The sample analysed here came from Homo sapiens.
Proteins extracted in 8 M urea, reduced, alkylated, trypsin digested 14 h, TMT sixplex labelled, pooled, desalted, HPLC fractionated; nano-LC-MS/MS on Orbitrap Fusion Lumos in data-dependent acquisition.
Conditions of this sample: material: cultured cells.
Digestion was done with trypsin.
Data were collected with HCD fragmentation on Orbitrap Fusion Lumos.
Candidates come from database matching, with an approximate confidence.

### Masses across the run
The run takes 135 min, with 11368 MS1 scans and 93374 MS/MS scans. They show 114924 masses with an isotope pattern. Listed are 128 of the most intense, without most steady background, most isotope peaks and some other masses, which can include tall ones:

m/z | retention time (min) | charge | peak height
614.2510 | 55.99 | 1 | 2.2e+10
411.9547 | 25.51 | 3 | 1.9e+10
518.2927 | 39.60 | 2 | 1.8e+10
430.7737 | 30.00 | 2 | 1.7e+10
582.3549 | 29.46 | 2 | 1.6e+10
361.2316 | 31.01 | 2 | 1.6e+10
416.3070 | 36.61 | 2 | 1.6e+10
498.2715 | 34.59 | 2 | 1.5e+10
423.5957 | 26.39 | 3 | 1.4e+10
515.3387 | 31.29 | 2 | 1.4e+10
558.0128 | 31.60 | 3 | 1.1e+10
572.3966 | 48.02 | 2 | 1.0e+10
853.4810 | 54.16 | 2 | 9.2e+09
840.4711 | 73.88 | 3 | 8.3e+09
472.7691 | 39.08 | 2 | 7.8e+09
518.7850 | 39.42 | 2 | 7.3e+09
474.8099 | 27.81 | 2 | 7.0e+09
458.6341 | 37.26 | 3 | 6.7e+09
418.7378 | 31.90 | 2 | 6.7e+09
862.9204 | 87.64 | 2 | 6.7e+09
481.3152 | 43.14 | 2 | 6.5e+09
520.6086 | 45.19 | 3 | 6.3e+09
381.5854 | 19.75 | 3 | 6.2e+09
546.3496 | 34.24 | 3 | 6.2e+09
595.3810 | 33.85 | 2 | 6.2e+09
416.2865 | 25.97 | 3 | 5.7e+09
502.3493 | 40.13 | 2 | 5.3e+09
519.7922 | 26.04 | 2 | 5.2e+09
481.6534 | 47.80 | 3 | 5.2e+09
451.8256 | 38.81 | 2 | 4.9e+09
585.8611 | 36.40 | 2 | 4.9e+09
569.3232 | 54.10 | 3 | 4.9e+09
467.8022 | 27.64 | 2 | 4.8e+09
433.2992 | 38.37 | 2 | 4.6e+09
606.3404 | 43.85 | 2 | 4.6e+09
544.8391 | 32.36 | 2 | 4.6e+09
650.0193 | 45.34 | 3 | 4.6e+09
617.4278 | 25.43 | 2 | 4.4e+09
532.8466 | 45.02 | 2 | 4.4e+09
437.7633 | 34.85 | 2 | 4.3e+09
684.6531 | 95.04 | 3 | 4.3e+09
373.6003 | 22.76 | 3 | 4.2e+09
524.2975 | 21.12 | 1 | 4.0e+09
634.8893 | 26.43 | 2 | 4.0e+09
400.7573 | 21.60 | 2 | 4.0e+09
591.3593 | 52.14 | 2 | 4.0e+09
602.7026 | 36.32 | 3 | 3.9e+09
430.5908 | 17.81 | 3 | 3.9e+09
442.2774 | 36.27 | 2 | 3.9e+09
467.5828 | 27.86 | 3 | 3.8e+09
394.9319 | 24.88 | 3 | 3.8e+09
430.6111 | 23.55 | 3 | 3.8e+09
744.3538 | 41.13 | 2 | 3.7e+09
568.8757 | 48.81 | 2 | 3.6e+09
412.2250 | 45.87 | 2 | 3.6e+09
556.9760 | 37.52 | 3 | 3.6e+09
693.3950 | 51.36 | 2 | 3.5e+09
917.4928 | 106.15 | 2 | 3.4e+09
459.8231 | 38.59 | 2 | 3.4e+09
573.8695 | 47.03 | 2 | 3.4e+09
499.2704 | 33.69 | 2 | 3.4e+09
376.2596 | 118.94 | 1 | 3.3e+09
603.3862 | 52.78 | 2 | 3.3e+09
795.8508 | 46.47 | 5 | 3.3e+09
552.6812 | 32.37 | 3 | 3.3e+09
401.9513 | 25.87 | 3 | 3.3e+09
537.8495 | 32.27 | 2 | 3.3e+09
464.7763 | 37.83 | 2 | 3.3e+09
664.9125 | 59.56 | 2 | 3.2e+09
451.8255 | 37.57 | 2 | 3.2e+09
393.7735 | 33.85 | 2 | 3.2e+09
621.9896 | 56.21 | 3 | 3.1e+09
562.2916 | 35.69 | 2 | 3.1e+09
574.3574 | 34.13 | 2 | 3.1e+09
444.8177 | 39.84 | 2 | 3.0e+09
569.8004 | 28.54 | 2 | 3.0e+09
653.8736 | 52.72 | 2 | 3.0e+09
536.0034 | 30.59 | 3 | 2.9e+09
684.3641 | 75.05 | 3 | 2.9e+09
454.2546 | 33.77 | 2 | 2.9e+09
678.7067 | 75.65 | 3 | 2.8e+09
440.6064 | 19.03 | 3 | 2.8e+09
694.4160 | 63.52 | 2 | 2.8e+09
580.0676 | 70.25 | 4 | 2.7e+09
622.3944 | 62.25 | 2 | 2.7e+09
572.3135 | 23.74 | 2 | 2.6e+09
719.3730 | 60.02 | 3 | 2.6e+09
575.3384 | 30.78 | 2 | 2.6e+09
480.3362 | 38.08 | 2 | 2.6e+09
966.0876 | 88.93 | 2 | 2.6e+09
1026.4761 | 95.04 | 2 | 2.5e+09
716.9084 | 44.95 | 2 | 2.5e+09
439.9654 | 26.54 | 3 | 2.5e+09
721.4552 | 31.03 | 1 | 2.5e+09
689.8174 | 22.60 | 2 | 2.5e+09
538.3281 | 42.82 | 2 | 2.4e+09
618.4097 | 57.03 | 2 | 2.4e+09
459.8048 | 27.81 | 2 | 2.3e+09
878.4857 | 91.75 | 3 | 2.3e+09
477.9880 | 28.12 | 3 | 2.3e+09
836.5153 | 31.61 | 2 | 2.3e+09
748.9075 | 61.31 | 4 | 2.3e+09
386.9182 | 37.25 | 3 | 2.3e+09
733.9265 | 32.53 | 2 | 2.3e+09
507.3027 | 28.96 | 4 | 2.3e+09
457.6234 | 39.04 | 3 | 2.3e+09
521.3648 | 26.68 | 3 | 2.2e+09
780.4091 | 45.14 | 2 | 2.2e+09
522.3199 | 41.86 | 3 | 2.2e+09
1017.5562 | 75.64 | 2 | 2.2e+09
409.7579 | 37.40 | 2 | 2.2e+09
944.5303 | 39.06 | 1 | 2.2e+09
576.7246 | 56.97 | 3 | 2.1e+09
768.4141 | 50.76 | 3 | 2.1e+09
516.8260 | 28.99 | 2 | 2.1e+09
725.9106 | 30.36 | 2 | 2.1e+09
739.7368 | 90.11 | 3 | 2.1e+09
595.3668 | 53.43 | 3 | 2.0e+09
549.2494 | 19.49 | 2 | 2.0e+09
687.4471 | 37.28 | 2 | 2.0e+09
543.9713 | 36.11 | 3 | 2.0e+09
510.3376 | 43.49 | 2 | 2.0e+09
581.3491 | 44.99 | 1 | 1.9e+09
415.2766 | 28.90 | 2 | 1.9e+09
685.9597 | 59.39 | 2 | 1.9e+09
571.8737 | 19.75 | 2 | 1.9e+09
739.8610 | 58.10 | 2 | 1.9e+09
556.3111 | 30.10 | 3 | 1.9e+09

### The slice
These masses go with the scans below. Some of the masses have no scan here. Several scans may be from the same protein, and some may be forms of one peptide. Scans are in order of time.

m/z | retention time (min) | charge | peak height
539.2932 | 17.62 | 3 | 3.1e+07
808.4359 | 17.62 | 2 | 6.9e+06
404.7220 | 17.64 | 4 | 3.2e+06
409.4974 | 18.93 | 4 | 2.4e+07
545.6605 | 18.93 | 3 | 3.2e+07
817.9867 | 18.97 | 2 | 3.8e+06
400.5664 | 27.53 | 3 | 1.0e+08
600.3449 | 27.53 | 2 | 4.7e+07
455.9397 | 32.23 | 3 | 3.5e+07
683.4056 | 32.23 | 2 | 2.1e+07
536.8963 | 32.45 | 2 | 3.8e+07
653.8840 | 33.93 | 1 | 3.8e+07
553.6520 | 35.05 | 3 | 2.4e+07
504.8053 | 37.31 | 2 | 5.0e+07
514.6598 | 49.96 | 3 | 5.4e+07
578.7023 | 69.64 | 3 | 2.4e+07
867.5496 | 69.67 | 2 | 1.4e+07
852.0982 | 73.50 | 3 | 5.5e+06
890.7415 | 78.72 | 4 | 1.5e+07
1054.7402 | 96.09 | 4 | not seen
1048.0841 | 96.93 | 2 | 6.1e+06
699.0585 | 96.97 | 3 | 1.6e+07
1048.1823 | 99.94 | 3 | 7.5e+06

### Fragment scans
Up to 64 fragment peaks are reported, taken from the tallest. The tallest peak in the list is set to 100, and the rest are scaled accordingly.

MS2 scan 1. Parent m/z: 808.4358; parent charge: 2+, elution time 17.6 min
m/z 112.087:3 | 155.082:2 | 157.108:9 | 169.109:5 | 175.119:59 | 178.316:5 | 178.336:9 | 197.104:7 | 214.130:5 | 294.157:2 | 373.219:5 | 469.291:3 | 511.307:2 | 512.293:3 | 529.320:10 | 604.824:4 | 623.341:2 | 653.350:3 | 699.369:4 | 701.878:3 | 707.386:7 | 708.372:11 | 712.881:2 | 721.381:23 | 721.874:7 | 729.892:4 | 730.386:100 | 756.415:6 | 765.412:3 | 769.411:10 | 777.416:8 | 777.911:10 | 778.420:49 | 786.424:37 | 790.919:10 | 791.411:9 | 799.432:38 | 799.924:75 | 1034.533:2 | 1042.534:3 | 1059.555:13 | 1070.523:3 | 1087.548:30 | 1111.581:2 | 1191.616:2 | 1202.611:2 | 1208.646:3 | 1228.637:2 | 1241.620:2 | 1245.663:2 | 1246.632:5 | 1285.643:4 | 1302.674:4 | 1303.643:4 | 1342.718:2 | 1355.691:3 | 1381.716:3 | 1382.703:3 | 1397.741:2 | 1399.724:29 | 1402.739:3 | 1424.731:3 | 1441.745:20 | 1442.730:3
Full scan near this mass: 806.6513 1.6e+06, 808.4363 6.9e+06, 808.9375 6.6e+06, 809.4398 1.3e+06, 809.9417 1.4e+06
Identified fragments:
175.119	y1 +R
529.320	y4 +PTR
1111.581	y10
1208.646	y11 +P
604.824	y11++
653.350	y12++ +P
1402.739	y13 +P
701.878	y13++
730.386	y14++ +G
214.130	b2 +RG
1087.548	b11
1285.643	b13 +PT
1441.745	b14 +R
721.381	b14++
157.108	y1-H2O
511.307	y4-H2O
512.293	y4-NH3
1191.616	y11-NH3
1442.730	y14-NH3
721.874	y14-NH3++
197.104	b2-NH3
294.157	b3-NH3
1070.523	b11-NH3
1424.731	b14-NH3
1059.555	a11
799.432	precursor-H2O++
799.924	precursor-NH3++
155.082	internal GP
112.087	imm R-NH3
Leading candidate: RGPPPPPTASEPTRR, probability 0.99
From: Transcription elongation regulator 1 (TCERG1, O14776)

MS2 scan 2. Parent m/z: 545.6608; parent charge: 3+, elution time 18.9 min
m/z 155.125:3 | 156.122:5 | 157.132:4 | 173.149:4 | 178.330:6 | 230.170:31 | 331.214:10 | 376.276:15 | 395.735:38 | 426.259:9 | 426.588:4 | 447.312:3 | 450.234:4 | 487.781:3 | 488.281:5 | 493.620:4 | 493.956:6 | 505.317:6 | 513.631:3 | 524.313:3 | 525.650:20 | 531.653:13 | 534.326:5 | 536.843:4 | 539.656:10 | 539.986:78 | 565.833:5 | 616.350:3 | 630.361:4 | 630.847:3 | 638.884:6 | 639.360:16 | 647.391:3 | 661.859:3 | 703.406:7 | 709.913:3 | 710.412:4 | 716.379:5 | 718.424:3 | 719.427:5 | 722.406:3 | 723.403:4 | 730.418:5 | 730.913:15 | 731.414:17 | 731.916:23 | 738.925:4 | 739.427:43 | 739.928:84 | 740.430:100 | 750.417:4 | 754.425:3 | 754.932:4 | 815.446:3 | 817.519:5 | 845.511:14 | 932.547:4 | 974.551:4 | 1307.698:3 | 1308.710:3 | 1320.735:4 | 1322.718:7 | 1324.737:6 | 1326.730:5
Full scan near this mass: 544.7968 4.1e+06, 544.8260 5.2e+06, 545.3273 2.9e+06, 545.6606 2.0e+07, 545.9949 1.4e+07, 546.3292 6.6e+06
Identified fragments:
376.276	y1 +K(+229.16)
505.317	y2 +E
331.214	y3++ +R
395.735	y4++ +E
638.884	y6++ +K(+229.16)E
426.259	y6+++
845.511	b3 +(+229.16)-EK(+229.16)E
974.551	b4 +E
487.781	b4++
565.833	b5++ +R
630.361	b6++ +E
817.519	a3
539.656	precursor-H2O+++
539.986	precursor-NH3+++
616.350	internal K(+229.16)EE
230.170	cleaved tag
Leading candidate: (+229.16)-EK(+229.16)EEREK(+229.16), probability 0.95
From: Bromodomain-containing protein 4 (BRD4, O60885) (or a close relative)

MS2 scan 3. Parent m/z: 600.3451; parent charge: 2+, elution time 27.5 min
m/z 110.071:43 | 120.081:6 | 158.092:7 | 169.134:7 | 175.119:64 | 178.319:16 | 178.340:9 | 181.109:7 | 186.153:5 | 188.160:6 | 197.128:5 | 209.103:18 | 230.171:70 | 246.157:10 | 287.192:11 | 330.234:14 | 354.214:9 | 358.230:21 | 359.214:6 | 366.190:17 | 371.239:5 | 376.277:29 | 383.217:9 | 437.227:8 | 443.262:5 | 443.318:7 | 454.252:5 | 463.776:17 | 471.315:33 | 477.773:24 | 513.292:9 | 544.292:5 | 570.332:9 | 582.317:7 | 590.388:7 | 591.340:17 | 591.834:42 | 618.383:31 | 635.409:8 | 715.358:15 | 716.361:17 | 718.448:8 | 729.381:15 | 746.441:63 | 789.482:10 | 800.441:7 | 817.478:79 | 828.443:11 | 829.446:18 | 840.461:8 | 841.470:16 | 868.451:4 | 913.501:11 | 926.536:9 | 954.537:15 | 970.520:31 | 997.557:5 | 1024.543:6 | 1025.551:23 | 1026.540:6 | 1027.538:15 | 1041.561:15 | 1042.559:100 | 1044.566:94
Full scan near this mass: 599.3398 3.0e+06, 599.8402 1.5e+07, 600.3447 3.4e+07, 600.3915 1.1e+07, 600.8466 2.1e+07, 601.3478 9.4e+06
Identified fragments:
175.119	y1 +R
246.157	y2 +A
383.217	y3 +H
454.252	y4 +A
582.317	y5 +Q
729.381	y6 +F
913.501	y8 +AL
287.192	b1 +(+229.16)-G
358.230	b2 +A
471.315	b3 +L
618.383	b4 +F
746.441	b5 +Q
817.478	b6 +A
954.537	b7 +H
477.773	b7++
513.292	b8++ +A
158.092	y1-NH3
366.190	y3-NH3
437.227	y4-NH3
330.234	a2
443.318	a3
590.388	a4
718.448	a5
789.482	a6
591.340	precursor-H2O++
591.834	precursor-NH3++
181.109	internal AH-CO
209.103	internal AH
110.071	imm H
120.081	imm F
230.171	cleaved tag
Leading candidate: (+229.16)-GALFQAHAR, probability 0.99
From: Acyl-coenzyme A thioesterase 1 (ACOT1, Q86TX2) (or a close relative)

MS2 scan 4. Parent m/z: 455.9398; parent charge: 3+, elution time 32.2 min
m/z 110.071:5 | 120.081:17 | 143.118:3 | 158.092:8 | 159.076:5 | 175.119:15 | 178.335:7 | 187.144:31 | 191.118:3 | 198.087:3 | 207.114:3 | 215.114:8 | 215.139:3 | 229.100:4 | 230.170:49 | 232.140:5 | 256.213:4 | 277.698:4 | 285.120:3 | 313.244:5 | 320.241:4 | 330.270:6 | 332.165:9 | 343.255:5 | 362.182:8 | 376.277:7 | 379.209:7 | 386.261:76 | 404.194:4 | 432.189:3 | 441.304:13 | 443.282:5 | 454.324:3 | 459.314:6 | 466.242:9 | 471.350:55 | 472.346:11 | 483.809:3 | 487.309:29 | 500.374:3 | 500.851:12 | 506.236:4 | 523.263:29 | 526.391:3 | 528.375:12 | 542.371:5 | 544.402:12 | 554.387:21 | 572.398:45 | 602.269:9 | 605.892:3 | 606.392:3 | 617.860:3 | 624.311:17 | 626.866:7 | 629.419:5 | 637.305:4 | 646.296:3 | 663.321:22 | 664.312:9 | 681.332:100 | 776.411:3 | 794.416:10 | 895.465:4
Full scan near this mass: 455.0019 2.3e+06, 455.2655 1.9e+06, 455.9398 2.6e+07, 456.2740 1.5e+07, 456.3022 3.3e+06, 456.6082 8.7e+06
Identified fragments:
175.119	y1 +R
232.140	y2 +G
379.209	y3 +F
466.242	y4 +S
523.263	y5 +G
624.311	y6 +T
681.332	y7 +G
794.416	y8 +L
895.465	y9 +T
626.866	y10++ +K(+229.16)
471.350	b2 +IK(+229.16)
572.398	b3 +T
158.092	y1-NH3
215.114	y2-NH3
362.182	y3-NH3
506.236	y5-NH3
663.321	y7-H2O
332.165	y7-H2O++
776.411	y8-H2O
617.860	y10-H2O++
454.324	b2-NH3
554.387	b3-H2O
277.698	b3-H2O++
544.402	a3
159.076	internal GT
187.144	internal TL-CO
215.139	internal TL
441.304	internal K(+229.16)T-H2O
459.314	internal K(+229.16)T
629.419	internal K(+229.16)TLG
120.081	imm F
230.170	cleaved tag
Leading candidate: IK(+229.16)TLGTGSFGR, probability 0.99
From: cAMP-dependent protein kinase catalytic subunit alpha (PRKACA, P17612)

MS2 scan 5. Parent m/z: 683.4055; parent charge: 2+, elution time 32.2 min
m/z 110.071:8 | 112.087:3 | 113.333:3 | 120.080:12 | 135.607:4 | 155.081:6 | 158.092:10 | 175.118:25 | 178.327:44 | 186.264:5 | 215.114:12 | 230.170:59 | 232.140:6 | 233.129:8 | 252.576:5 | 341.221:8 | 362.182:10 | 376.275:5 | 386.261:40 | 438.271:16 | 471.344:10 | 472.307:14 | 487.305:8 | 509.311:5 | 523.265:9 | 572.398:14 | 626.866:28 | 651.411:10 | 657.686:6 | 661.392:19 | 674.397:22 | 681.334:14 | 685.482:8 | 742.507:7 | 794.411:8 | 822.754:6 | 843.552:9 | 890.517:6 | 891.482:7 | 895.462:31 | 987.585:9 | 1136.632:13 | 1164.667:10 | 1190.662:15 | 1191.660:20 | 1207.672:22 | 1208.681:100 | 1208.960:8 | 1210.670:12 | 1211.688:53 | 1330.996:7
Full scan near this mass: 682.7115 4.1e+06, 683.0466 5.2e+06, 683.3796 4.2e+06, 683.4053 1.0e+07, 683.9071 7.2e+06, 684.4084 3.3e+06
Same neutral mass as scan 4, at another charge and at about the same time. Shared peaks include scan 4's b3, y1, y2, y5, y7, y8, y9 and y10++.
Identified fragments:
175.118	y1 +R
232.140	y2 +G
523.265	y5 +GSF
681.334	y7 +GT
794.411	y8 +L
895.462	y9 +T
626.866	y10++ +K(+229.16)
471.344	b2 +IK(+229.16)
572.398	b3 +T
685.482	b4 +L
742.507	b5 +G
843.552	b6 +T
987.585	b8 +GS
158.092	y1-NH3
215.114	y2-NH3
362.182	y3-NH3
674.397	precursor-H2O++
112.087	imm R-NH3
120.080	imm F
230.170	cleaved tag
Leading candidate: IK(+229.16)TLGTGSFGR, probability 0.99
From: cAMP-dependent protein kinase catalytic subunit alpha (PRKACA, P17612)

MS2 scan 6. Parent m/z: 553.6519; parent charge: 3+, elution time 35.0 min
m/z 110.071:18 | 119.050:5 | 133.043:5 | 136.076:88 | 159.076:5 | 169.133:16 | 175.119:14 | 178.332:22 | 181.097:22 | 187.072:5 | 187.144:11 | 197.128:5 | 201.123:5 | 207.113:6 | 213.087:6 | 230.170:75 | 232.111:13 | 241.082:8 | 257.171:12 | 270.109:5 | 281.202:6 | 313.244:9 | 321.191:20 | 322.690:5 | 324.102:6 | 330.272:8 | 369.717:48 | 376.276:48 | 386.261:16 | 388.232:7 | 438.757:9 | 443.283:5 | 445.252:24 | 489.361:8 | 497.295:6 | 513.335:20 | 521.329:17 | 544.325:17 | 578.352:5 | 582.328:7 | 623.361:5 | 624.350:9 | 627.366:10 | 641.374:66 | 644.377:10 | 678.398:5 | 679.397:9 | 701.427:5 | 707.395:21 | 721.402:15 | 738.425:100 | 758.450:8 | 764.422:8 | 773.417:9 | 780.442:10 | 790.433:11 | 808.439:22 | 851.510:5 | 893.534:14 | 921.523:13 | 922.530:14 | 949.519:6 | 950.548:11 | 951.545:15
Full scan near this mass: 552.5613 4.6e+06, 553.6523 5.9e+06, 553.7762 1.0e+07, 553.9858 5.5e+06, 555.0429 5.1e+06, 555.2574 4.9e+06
Identified fragments:
175.119	y1 +R
388.232	y3 +VN
445.252	y4 +G
544.325	y5 +V
641.374	y6 +P
321.191	y6++
738.425	y7 +P
369.717	y7++
851.510	y8 +L
521.329	b2 +YK(+229.16)
578.352	b3 +G
707.395	b4 +E
808.439	b5 +T
921.523	b6 +L
624.350	y6-NH3
721.402	y7-NH3
790.433	b5-H2O
627.366	b10-H2O++
679.397	a4
780.442	a5
893.534	a6
159.076	internal GE-CO
169.133	internal PV-CO
187.072	internal GE
197.128	internal PV
136.076	imm Y
230.170	cleaved tag
922.530	b6 iso1
Leading candidate: YK(+229.16)GETLPPVGVNR, probability 0.99
From: Acyl-coenzyme A thioesterase 1 (ACOT1, Q86TX2) (or a close relative)

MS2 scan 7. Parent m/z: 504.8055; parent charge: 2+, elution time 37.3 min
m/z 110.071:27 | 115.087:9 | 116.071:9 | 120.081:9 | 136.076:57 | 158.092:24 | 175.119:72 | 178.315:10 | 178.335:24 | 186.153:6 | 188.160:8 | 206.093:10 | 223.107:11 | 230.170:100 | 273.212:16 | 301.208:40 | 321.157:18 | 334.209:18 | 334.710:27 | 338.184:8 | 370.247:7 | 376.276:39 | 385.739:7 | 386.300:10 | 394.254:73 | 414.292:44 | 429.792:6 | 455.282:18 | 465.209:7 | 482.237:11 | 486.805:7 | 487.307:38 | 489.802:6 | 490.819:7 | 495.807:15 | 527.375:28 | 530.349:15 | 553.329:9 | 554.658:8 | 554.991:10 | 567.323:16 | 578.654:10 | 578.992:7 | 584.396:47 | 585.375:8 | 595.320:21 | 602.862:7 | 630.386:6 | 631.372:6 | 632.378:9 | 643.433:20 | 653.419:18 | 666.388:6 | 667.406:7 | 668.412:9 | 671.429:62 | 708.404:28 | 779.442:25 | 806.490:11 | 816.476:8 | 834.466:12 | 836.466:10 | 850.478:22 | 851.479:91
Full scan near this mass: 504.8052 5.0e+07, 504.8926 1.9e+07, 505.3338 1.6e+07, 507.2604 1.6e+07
Identified fragments:
175.119	y1 +R
338.184	y2 +Y
482.237	y4 +GS
595.320	y5 +L
708.404	y6 +I
301.208	b1 +(+229.16)-A
414.292	b2 +I
527.375	b3 +L
584.396	b4 +G
671.429	b5 +S
158.092	y1-NH3
321.157	y2-NH3
465.209	y4-NH3
653.419	b5-H2O
816.476	b6-H2O
273.212	a1
386.300	a2
643.433	a5
136.076	imm Y
230.170	cleaved tag
Leading candidate: (+229.16)-AILGSYR, probability 0.99
From: Protein capicua homolog (CIC, Q96RK0)

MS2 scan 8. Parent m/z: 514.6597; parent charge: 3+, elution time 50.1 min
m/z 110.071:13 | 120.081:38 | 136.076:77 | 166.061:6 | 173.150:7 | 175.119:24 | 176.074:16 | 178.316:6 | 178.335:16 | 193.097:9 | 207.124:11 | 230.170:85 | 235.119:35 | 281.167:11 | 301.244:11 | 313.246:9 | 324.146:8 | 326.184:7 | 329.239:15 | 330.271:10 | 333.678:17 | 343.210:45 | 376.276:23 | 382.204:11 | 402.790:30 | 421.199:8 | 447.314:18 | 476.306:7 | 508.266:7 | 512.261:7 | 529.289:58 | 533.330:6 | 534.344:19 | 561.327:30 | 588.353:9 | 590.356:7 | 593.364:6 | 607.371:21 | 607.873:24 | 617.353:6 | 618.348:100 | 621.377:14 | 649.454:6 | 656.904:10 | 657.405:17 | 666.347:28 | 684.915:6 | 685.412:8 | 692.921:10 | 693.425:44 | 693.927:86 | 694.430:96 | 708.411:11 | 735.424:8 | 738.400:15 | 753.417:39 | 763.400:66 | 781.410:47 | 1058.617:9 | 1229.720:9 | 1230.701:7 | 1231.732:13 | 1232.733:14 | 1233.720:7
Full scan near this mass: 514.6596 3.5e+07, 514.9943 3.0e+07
Identified fragments:
376.276	y1 +K(+229.16)
447.314	y2 +A
402.790	y3++ +K(+229.16)
607.371	y6++ +FFD
329.239	b1 +(+229.16)-V
476.306	b2 +F
738.400	b4 +FD
301.244	a1
120.081	imm F
230.170	cleaved tag
607.873	y6++ iso1
Leading candidate: (+229.16)-VFFDK(+229.16)AK(+229.16), probability 0.90
From: Procollagen-lysine,2-oxoglutarate 5-dioxygenase 2 (PLOD2, O00469)

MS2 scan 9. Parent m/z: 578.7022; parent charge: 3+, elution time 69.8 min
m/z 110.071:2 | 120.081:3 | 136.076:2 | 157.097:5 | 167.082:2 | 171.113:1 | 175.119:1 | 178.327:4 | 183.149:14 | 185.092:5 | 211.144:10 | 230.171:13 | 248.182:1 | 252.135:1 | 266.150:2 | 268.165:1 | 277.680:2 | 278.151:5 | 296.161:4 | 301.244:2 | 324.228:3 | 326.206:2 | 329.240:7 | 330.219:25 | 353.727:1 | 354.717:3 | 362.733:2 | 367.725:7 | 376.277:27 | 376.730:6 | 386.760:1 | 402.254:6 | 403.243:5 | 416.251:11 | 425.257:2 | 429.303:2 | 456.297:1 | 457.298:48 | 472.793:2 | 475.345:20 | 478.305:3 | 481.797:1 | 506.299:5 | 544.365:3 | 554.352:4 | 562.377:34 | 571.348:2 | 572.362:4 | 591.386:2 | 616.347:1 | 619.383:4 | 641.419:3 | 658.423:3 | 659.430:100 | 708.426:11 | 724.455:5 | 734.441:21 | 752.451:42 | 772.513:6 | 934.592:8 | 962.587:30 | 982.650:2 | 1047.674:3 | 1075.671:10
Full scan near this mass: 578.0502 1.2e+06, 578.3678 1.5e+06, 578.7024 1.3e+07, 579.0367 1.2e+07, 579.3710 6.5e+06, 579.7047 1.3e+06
Identified fragments:
376.277	y1 +K(+229.16)
475.345	y2 +V
562.377	y3 +S
659.430	y4 +P
330.219	y4++
772.513	y5 +L
386.760	y5++
982.650	y7 +PL
329.240	b1 +(+229.16)-V
457.298	b2 +Q
554.352	b3 +P
752.451	b5 +PT
962.587	b7 +PL
1075.671	b8 +L
544.365	y3-H2O
641.419	y4-H2O
734.441	b5-H2O
301.244	a1
429.303	a2
724.455	a5
934.592	a7
1047.674	a8
157.097	internal PS-CO
167.082	internal PS-H2O
183.149	internal PL-CO
185.092	internal PS
211.144	internal PL
278.151	internal PPT-H2O
296.161	internal PPT
324.228	internal PLL
506.299	internal PPTPL
619.383	internal PPTPLL
230.171	cleaved tag
Leading candidate: (+229.16)-VQPPTPLLPSVK(+229.16), probability 0.99
From: Bromodomain-containing protein 4 (BRD4, O60885)

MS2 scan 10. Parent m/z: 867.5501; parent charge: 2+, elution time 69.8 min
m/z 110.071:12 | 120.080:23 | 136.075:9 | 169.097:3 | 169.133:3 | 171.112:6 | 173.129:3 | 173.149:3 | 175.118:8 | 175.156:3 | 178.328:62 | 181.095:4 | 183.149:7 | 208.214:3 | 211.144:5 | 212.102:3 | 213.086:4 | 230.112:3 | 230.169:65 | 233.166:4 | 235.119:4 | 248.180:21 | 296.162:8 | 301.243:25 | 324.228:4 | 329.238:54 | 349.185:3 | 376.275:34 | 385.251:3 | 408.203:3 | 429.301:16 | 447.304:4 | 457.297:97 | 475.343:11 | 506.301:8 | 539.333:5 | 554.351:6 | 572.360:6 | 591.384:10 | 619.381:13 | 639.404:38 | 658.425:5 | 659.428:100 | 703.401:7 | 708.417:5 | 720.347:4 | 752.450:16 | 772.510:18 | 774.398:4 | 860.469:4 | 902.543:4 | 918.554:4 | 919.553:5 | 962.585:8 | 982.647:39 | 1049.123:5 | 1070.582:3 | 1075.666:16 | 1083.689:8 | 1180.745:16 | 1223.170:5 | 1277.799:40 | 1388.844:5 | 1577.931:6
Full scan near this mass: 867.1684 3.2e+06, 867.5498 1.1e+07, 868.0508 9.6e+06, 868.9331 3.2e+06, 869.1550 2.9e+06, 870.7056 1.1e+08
Same neutral mass as scan 9, in a different charge state and at about the same time. The peaks in common include scan 9's b5, b7, b8, y1, y2, y4, y5 and y7.
Identified fragments:
376.275	y1 +K(+229.16)
475.343	y2 +V
659.428	y4 +PS
772.510	y5 +L
982.647	y7 +PL
1083.689	y8 +T
1180.745	y9 +P
1277.799	y10 +P
639.404	y10++
329.238	b1 +(+229.16)-V
457.297	b2 +Q
554.351	b3 +P
752.450	b5 +PT
962.585	b7 +PL
1075.666	b8 +L
1388.844	y11-NH3
301.243	a1
429.301	a2
183.149	internal PL-CO
211.144	internal PL
296.162	internal PPT
324.228	internal PLL
619.381	internal PPTPLL
230.169	cleaved tag
Leading candidate: (+229.16)-VQPPTPLLPSVK(+229.16), probability 0.99
From: Bromodomain-containing protein 4 (BRD4, O60885)

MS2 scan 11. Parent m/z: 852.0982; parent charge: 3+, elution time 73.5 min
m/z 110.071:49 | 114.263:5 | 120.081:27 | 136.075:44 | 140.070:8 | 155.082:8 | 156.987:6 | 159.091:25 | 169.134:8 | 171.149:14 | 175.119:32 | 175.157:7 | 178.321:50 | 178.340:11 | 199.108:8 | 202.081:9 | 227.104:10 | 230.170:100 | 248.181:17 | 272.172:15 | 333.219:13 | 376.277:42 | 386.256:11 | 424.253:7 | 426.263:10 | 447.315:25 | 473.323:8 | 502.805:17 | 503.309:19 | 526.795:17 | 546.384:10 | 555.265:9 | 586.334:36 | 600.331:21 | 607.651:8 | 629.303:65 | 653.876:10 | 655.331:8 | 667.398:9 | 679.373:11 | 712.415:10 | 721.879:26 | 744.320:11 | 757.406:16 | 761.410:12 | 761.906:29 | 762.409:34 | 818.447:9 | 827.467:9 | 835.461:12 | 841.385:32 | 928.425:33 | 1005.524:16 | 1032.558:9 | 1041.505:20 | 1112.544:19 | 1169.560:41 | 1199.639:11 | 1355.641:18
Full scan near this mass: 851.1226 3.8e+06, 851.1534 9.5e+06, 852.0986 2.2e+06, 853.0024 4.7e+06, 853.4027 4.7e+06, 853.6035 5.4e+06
Identified fragments:
175.119	y1 +R
629.303	y5
744.320	y6 +D
841.385	y7 +P
928.425	y8 +S
1041.505	y9 +L
1112.544	y10 +A
1169.560	y11 +G
1355.641	y12 +W
333.219	b4++
426.263	b5++ +W
526.795	b7++ +SN
1199.639	b8 +F
600.331	b8++
721.879	b10++ +WG
757.406	b11++ +A
555.265	y4-NH3
202.081	internal SN
110.071	imm H
120.081	imm F
136.075	imm Y
159.091	imm W
230.170	cleaved tag
Leading candidate: HGK(+229.16)LWSNFWGALSPDGYYAR, probability 0.99
From: Procollagen-lysine,2-oxoglutarate 5-dioxygenase 2 (PLOD2, O00469)

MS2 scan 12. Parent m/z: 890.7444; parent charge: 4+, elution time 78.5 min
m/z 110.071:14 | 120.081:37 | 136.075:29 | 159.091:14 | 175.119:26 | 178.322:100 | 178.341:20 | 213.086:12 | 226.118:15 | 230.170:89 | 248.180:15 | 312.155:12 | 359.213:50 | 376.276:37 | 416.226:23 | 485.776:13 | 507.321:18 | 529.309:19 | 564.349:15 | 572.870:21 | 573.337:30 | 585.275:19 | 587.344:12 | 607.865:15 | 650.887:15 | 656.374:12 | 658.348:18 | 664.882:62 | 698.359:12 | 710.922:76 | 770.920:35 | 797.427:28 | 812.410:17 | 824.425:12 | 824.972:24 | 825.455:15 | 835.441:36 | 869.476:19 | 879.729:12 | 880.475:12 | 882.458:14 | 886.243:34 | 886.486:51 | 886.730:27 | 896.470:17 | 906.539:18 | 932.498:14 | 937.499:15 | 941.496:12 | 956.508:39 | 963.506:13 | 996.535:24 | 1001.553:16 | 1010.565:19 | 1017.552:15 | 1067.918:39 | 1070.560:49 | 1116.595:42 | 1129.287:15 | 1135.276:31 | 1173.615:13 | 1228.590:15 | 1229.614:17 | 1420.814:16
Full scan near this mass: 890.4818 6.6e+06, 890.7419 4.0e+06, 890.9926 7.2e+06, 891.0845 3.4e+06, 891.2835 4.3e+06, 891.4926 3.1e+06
Identified fragments:
175.119	y1 +R
573.337	y5
572.870	y8++ +TLK(+229.16)
1420.814	y10 +FE
710.922	y10++
824.972	y12++ +ID
1010.565	y15++ +EIE
1116.595	y17++ +PD
1173.615	y18++ +N
1067.918	y24+++
359.213	b1 +(+229.16)-E
656.374	b4 +PSL
507.321	b5++ +K(+229.16)
564.349	b6++ +N
607.865	b7++ +S
664.882	b8++ +N
770.920	b10++ +PD
835.441	b11++ +E
956.508	b13++ +IE
1070.560	b15++ +ID
996.535	b20+++
1129.287	b24+++
1001.553	y15-H2O++
886.243	precursor-H2O++++
886.486	precursor-NH3++++
213.086	internal PD
120.081	imm F
230.170	cleaved tag
886.730	precursor-NH3++++ iso1
Leading candidate: (+229.16)-EPSLK(+229.16)NSNPDEIEIDFETLK(+229.16)PSTLR, probability 0.99
From: Bromodomain-containing protein 4 (BRD4, O60885)

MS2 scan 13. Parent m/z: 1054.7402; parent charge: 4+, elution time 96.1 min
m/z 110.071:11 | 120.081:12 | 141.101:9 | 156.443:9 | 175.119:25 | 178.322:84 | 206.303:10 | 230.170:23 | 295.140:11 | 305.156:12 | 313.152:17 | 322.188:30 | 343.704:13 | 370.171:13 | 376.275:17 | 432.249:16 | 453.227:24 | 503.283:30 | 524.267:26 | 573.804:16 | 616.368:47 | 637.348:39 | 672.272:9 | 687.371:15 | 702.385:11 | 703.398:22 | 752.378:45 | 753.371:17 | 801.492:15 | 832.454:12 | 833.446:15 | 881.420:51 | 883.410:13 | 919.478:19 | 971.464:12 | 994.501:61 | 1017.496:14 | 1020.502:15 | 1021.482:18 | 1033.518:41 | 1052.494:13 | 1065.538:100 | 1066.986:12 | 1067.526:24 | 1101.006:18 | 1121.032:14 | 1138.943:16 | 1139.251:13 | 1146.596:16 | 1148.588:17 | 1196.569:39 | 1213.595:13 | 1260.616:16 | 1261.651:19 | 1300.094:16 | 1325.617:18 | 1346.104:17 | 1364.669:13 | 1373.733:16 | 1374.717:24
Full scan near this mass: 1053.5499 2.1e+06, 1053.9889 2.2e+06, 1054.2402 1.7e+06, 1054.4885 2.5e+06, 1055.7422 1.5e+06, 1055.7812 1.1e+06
Identified fragments: none made
Leading candidate: unidentified
A peptide near this m/z would explain some peaks: (+229.16)-MAAISESNINLC(+57.02)GSHC(+57.02)GVSIGEDGPSQM(+15.99)ALEDLAMFR [z=4] - y1 175.119, y2 322.188, b2 432.249, y3 453.227, b3 503.283, y4 524.267, b4 616.368, y5 637.348, b5 703.398, y6 752.378, y7 881.420, b7 919.478, y8 994.501, b8 1033.518, y9 1065.538, b9 1146.596, b11 1373.733

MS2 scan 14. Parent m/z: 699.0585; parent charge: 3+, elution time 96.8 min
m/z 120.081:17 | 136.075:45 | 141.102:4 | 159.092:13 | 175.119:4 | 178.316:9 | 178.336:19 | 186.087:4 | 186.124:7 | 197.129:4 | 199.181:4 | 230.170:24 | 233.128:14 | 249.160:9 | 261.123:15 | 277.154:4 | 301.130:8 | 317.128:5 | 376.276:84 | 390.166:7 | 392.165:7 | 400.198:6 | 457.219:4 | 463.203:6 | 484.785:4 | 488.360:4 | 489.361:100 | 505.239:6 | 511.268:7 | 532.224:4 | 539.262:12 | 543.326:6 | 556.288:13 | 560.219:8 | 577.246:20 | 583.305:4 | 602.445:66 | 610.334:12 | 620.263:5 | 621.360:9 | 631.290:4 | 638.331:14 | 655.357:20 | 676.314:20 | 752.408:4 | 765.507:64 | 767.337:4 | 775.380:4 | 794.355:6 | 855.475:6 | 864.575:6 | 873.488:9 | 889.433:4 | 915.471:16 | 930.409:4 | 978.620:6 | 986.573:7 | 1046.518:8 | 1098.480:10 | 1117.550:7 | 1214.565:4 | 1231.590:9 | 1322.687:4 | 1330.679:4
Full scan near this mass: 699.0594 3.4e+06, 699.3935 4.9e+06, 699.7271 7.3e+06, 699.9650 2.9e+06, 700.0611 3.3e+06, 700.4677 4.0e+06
Identified fragments:
376.276	y1 +K(+229.16)
489.361	y2 +I
602.445	y3 +L
765.507	y4 +Y
864.575	y5 +V
978.620	y6 +N
556.288	b5
655.357	b6 +V
752.408	b7 +P
915.471	b8 +Y
1046.518	b9 +M
1117.550	b10 +A
1231.590	b11 +N
539.262	b5-NH3
638.331	b6-NH3
1214.565	b11-NH3
186.087	internal AN
197.129	internal VP
233.128	internal PY-CO
249.160	internal YL-CO
261.123	internal PY
277.154	internal YL
301.130	internal WN
317.128	internal MAN
392.165	internal PYM
400.198	internal VWN
457.219	internal GVWN
463.203	internal PYMA
577.246	internal PYMAN
676.314	internal PYMANV
136.075	imm Y
159.092	imm W
230.170	cleaved tag
Leading candidate: VGVWNVPYMANVYLIK(+229.16), probability 0.99
From: Procollagen-lysine,2-oxoglutarate 5-dioxygenase 2 (PLOD2, O00469)

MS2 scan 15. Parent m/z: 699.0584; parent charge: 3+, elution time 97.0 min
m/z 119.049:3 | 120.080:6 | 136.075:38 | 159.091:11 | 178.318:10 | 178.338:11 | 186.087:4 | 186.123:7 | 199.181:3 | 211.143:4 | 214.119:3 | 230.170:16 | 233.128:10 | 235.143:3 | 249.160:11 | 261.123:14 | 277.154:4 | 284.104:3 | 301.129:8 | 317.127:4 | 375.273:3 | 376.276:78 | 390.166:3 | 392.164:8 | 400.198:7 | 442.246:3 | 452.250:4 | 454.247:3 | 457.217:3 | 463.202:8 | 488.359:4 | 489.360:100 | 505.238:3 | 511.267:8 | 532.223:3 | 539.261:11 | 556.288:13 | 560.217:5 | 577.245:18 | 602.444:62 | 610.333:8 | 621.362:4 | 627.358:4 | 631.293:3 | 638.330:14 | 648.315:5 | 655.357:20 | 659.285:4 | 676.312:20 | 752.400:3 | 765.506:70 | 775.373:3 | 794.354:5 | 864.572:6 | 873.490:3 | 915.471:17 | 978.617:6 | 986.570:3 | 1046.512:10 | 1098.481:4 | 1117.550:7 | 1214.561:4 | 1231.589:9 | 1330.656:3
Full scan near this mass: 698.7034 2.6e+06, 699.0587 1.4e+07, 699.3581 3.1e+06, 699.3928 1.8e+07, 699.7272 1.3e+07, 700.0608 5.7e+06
Same precursor as scan 14 and at about the same time. The peaks in common include that scan's b10, b11, y1, y2, y3, y4, y5 and y6.
Identified fragments:
376.276	y1 +K(+229.16)
489.360	y2 +I
602.444	y3 +L
765.506	y4 +Y
864.572	y5 +V
978.617	y6 +N
442.246	b4
556.288	b5 +N
655.357	b6 +V
915.471	b8 +PY
1046.512	b9 +M
1117.550	b10 +A
1231.589	b11 +N
1330.656	b12 +V
539.261	b5-NH3
638.330	b6-NH3
1214.561	b11-NH3
627.358	a6
186.087	internal AN
186.123	internal NV-CO
214.119	internal NV
233.128	internal PY-CO
249.160	internal YL-CO
261.123	internal PY
277.154	internal YL
301.129	internal WN
317.127	internal MAN
392.164	internal PYM
400.198	internal VWN
457.217	internal GVWN
463.202	internal PYMA
577.245	internal PYMAN
676.312	internal PYMANV
136.075	imm Y
159.091	imm W
230.170	cleaved tag
Leading candidate: VGVWNVPYMANVYLIK(+229.16), probability 0.99
From: Procollagen-lysine,2-oxoglutarate 5-dioxygenase 2 (PLOD2, O00469)

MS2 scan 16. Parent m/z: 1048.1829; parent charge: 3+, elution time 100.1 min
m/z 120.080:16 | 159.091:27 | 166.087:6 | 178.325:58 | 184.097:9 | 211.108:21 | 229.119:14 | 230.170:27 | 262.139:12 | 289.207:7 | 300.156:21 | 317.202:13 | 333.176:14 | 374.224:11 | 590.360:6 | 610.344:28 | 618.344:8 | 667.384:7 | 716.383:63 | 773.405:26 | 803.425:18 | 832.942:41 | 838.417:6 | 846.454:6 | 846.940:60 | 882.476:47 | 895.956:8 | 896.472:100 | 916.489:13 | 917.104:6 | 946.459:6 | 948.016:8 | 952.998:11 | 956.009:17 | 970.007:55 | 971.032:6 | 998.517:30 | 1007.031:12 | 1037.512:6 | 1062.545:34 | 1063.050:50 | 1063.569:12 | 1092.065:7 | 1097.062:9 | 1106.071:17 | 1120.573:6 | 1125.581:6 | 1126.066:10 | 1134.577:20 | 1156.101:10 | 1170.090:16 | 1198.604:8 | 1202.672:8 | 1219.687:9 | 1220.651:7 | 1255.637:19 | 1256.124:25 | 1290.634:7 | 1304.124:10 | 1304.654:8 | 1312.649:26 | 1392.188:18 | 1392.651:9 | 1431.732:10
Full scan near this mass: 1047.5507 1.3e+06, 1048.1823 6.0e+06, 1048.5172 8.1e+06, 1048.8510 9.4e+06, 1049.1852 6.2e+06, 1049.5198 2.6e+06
Identified fragments: none made
Leading candidate: unidentified

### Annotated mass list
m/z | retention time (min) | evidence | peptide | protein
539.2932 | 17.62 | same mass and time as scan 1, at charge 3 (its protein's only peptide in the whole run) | RGPPPPPTASEPTRR | TCERG1 (rests on one peptide)
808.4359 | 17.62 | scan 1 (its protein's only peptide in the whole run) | RGPPPPPTASEPTRR | TCERG1 (rests on one peptide)
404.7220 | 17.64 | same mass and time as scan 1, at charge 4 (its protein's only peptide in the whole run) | RGPPPPPTASEPTRR | TCERG1 (rests on one peptide)
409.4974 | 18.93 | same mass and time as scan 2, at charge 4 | (+229.16)-EK(+229.16)EEREK(+229.16) | BRD4 (or a close relative)
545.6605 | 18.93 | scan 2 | (+229.16)-EK(+229.16)EEREK(+229.16) | BRD4 (or a close relative)
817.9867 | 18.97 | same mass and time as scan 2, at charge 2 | (+229.16)-EK(+229.16)EEREK(+229.16) | BRD4 (or a close relative)
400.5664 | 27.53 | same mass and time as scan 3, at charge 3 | (+229.16)-GALFQAHAR | ACOT1 (or a close relative)
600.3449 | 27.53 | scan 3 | (+229.16)-GALFQAHAR | ACOT1 (or a close relative)
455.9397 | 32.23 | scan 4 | IK(+229.16)TLGTGSFGR | PRKACA
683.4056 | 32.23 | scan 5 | IK(+229.16)TLGTGSFGR | PRKACA
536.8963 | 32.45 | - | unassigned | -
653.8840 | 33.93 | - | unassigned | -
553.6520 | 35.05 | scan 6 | YK(+229.16)GETLPPVGVNR | ACOT1 (or a close relative)
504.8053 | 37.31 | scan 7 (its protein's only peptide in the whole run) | (+229.16)-AILGSYR | CIC (rests on one peptide)
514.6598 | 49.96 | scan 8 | (+229.16)-VFFDK(+229.16)AK(+229.16) | PLOD2
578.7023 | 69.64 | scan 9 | (+229.16)-VQPPTPLLPSVK(+229.16) | BRD4
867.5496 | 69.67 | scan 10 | (+229.16)-VQPPTPLLPSVK(+229.16) | BRD4
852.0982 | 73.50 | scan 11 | HGK(+229.16)LWSNFWGALSPDGYYAR | PLOD2
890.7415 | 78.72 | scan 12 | (+229.16)-EPSLK(+229.16)NSNPDEIEIDFETLK(+229.16)PSTLR | BRD4
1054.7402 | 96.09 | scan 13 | unassigned | -
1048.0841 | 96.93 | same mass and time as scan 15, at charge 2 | VGVWNVPYMANVYLIK(+229.16) | PLOD2
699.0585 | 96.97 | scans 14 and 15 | VGVWNVPYMANVYLIK(+229.16) | PLOD2
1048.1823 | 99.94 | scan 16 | unassigned | -

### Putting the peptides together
- Scans 2, 9, 10 and 12: 3 peptides of Bromodomain-containing protein 4 (BRD4, O60885). These scans cover residues 641-665, 938-949 and 1233-1239 of its 1362 residues. 1 of the peptides could also come from a close relative.
- Scans 3 and 6: 2 peptides of Acyl-coenzyme A thioesterase 1 (ACOT1, Q86TX2). These scans cover residues 43-51 and 267-279 of its 421 residues. Each could also come from a close relative.
- Scans 8, 11, 14 and 15: 3 peptides of Procollagen-lysine,2-oxoglutarate 5-dioxygenase 2 (PLOD2, O00469). These scans cover residues 345-351, 421-440 and 453-468 of its 737 residues.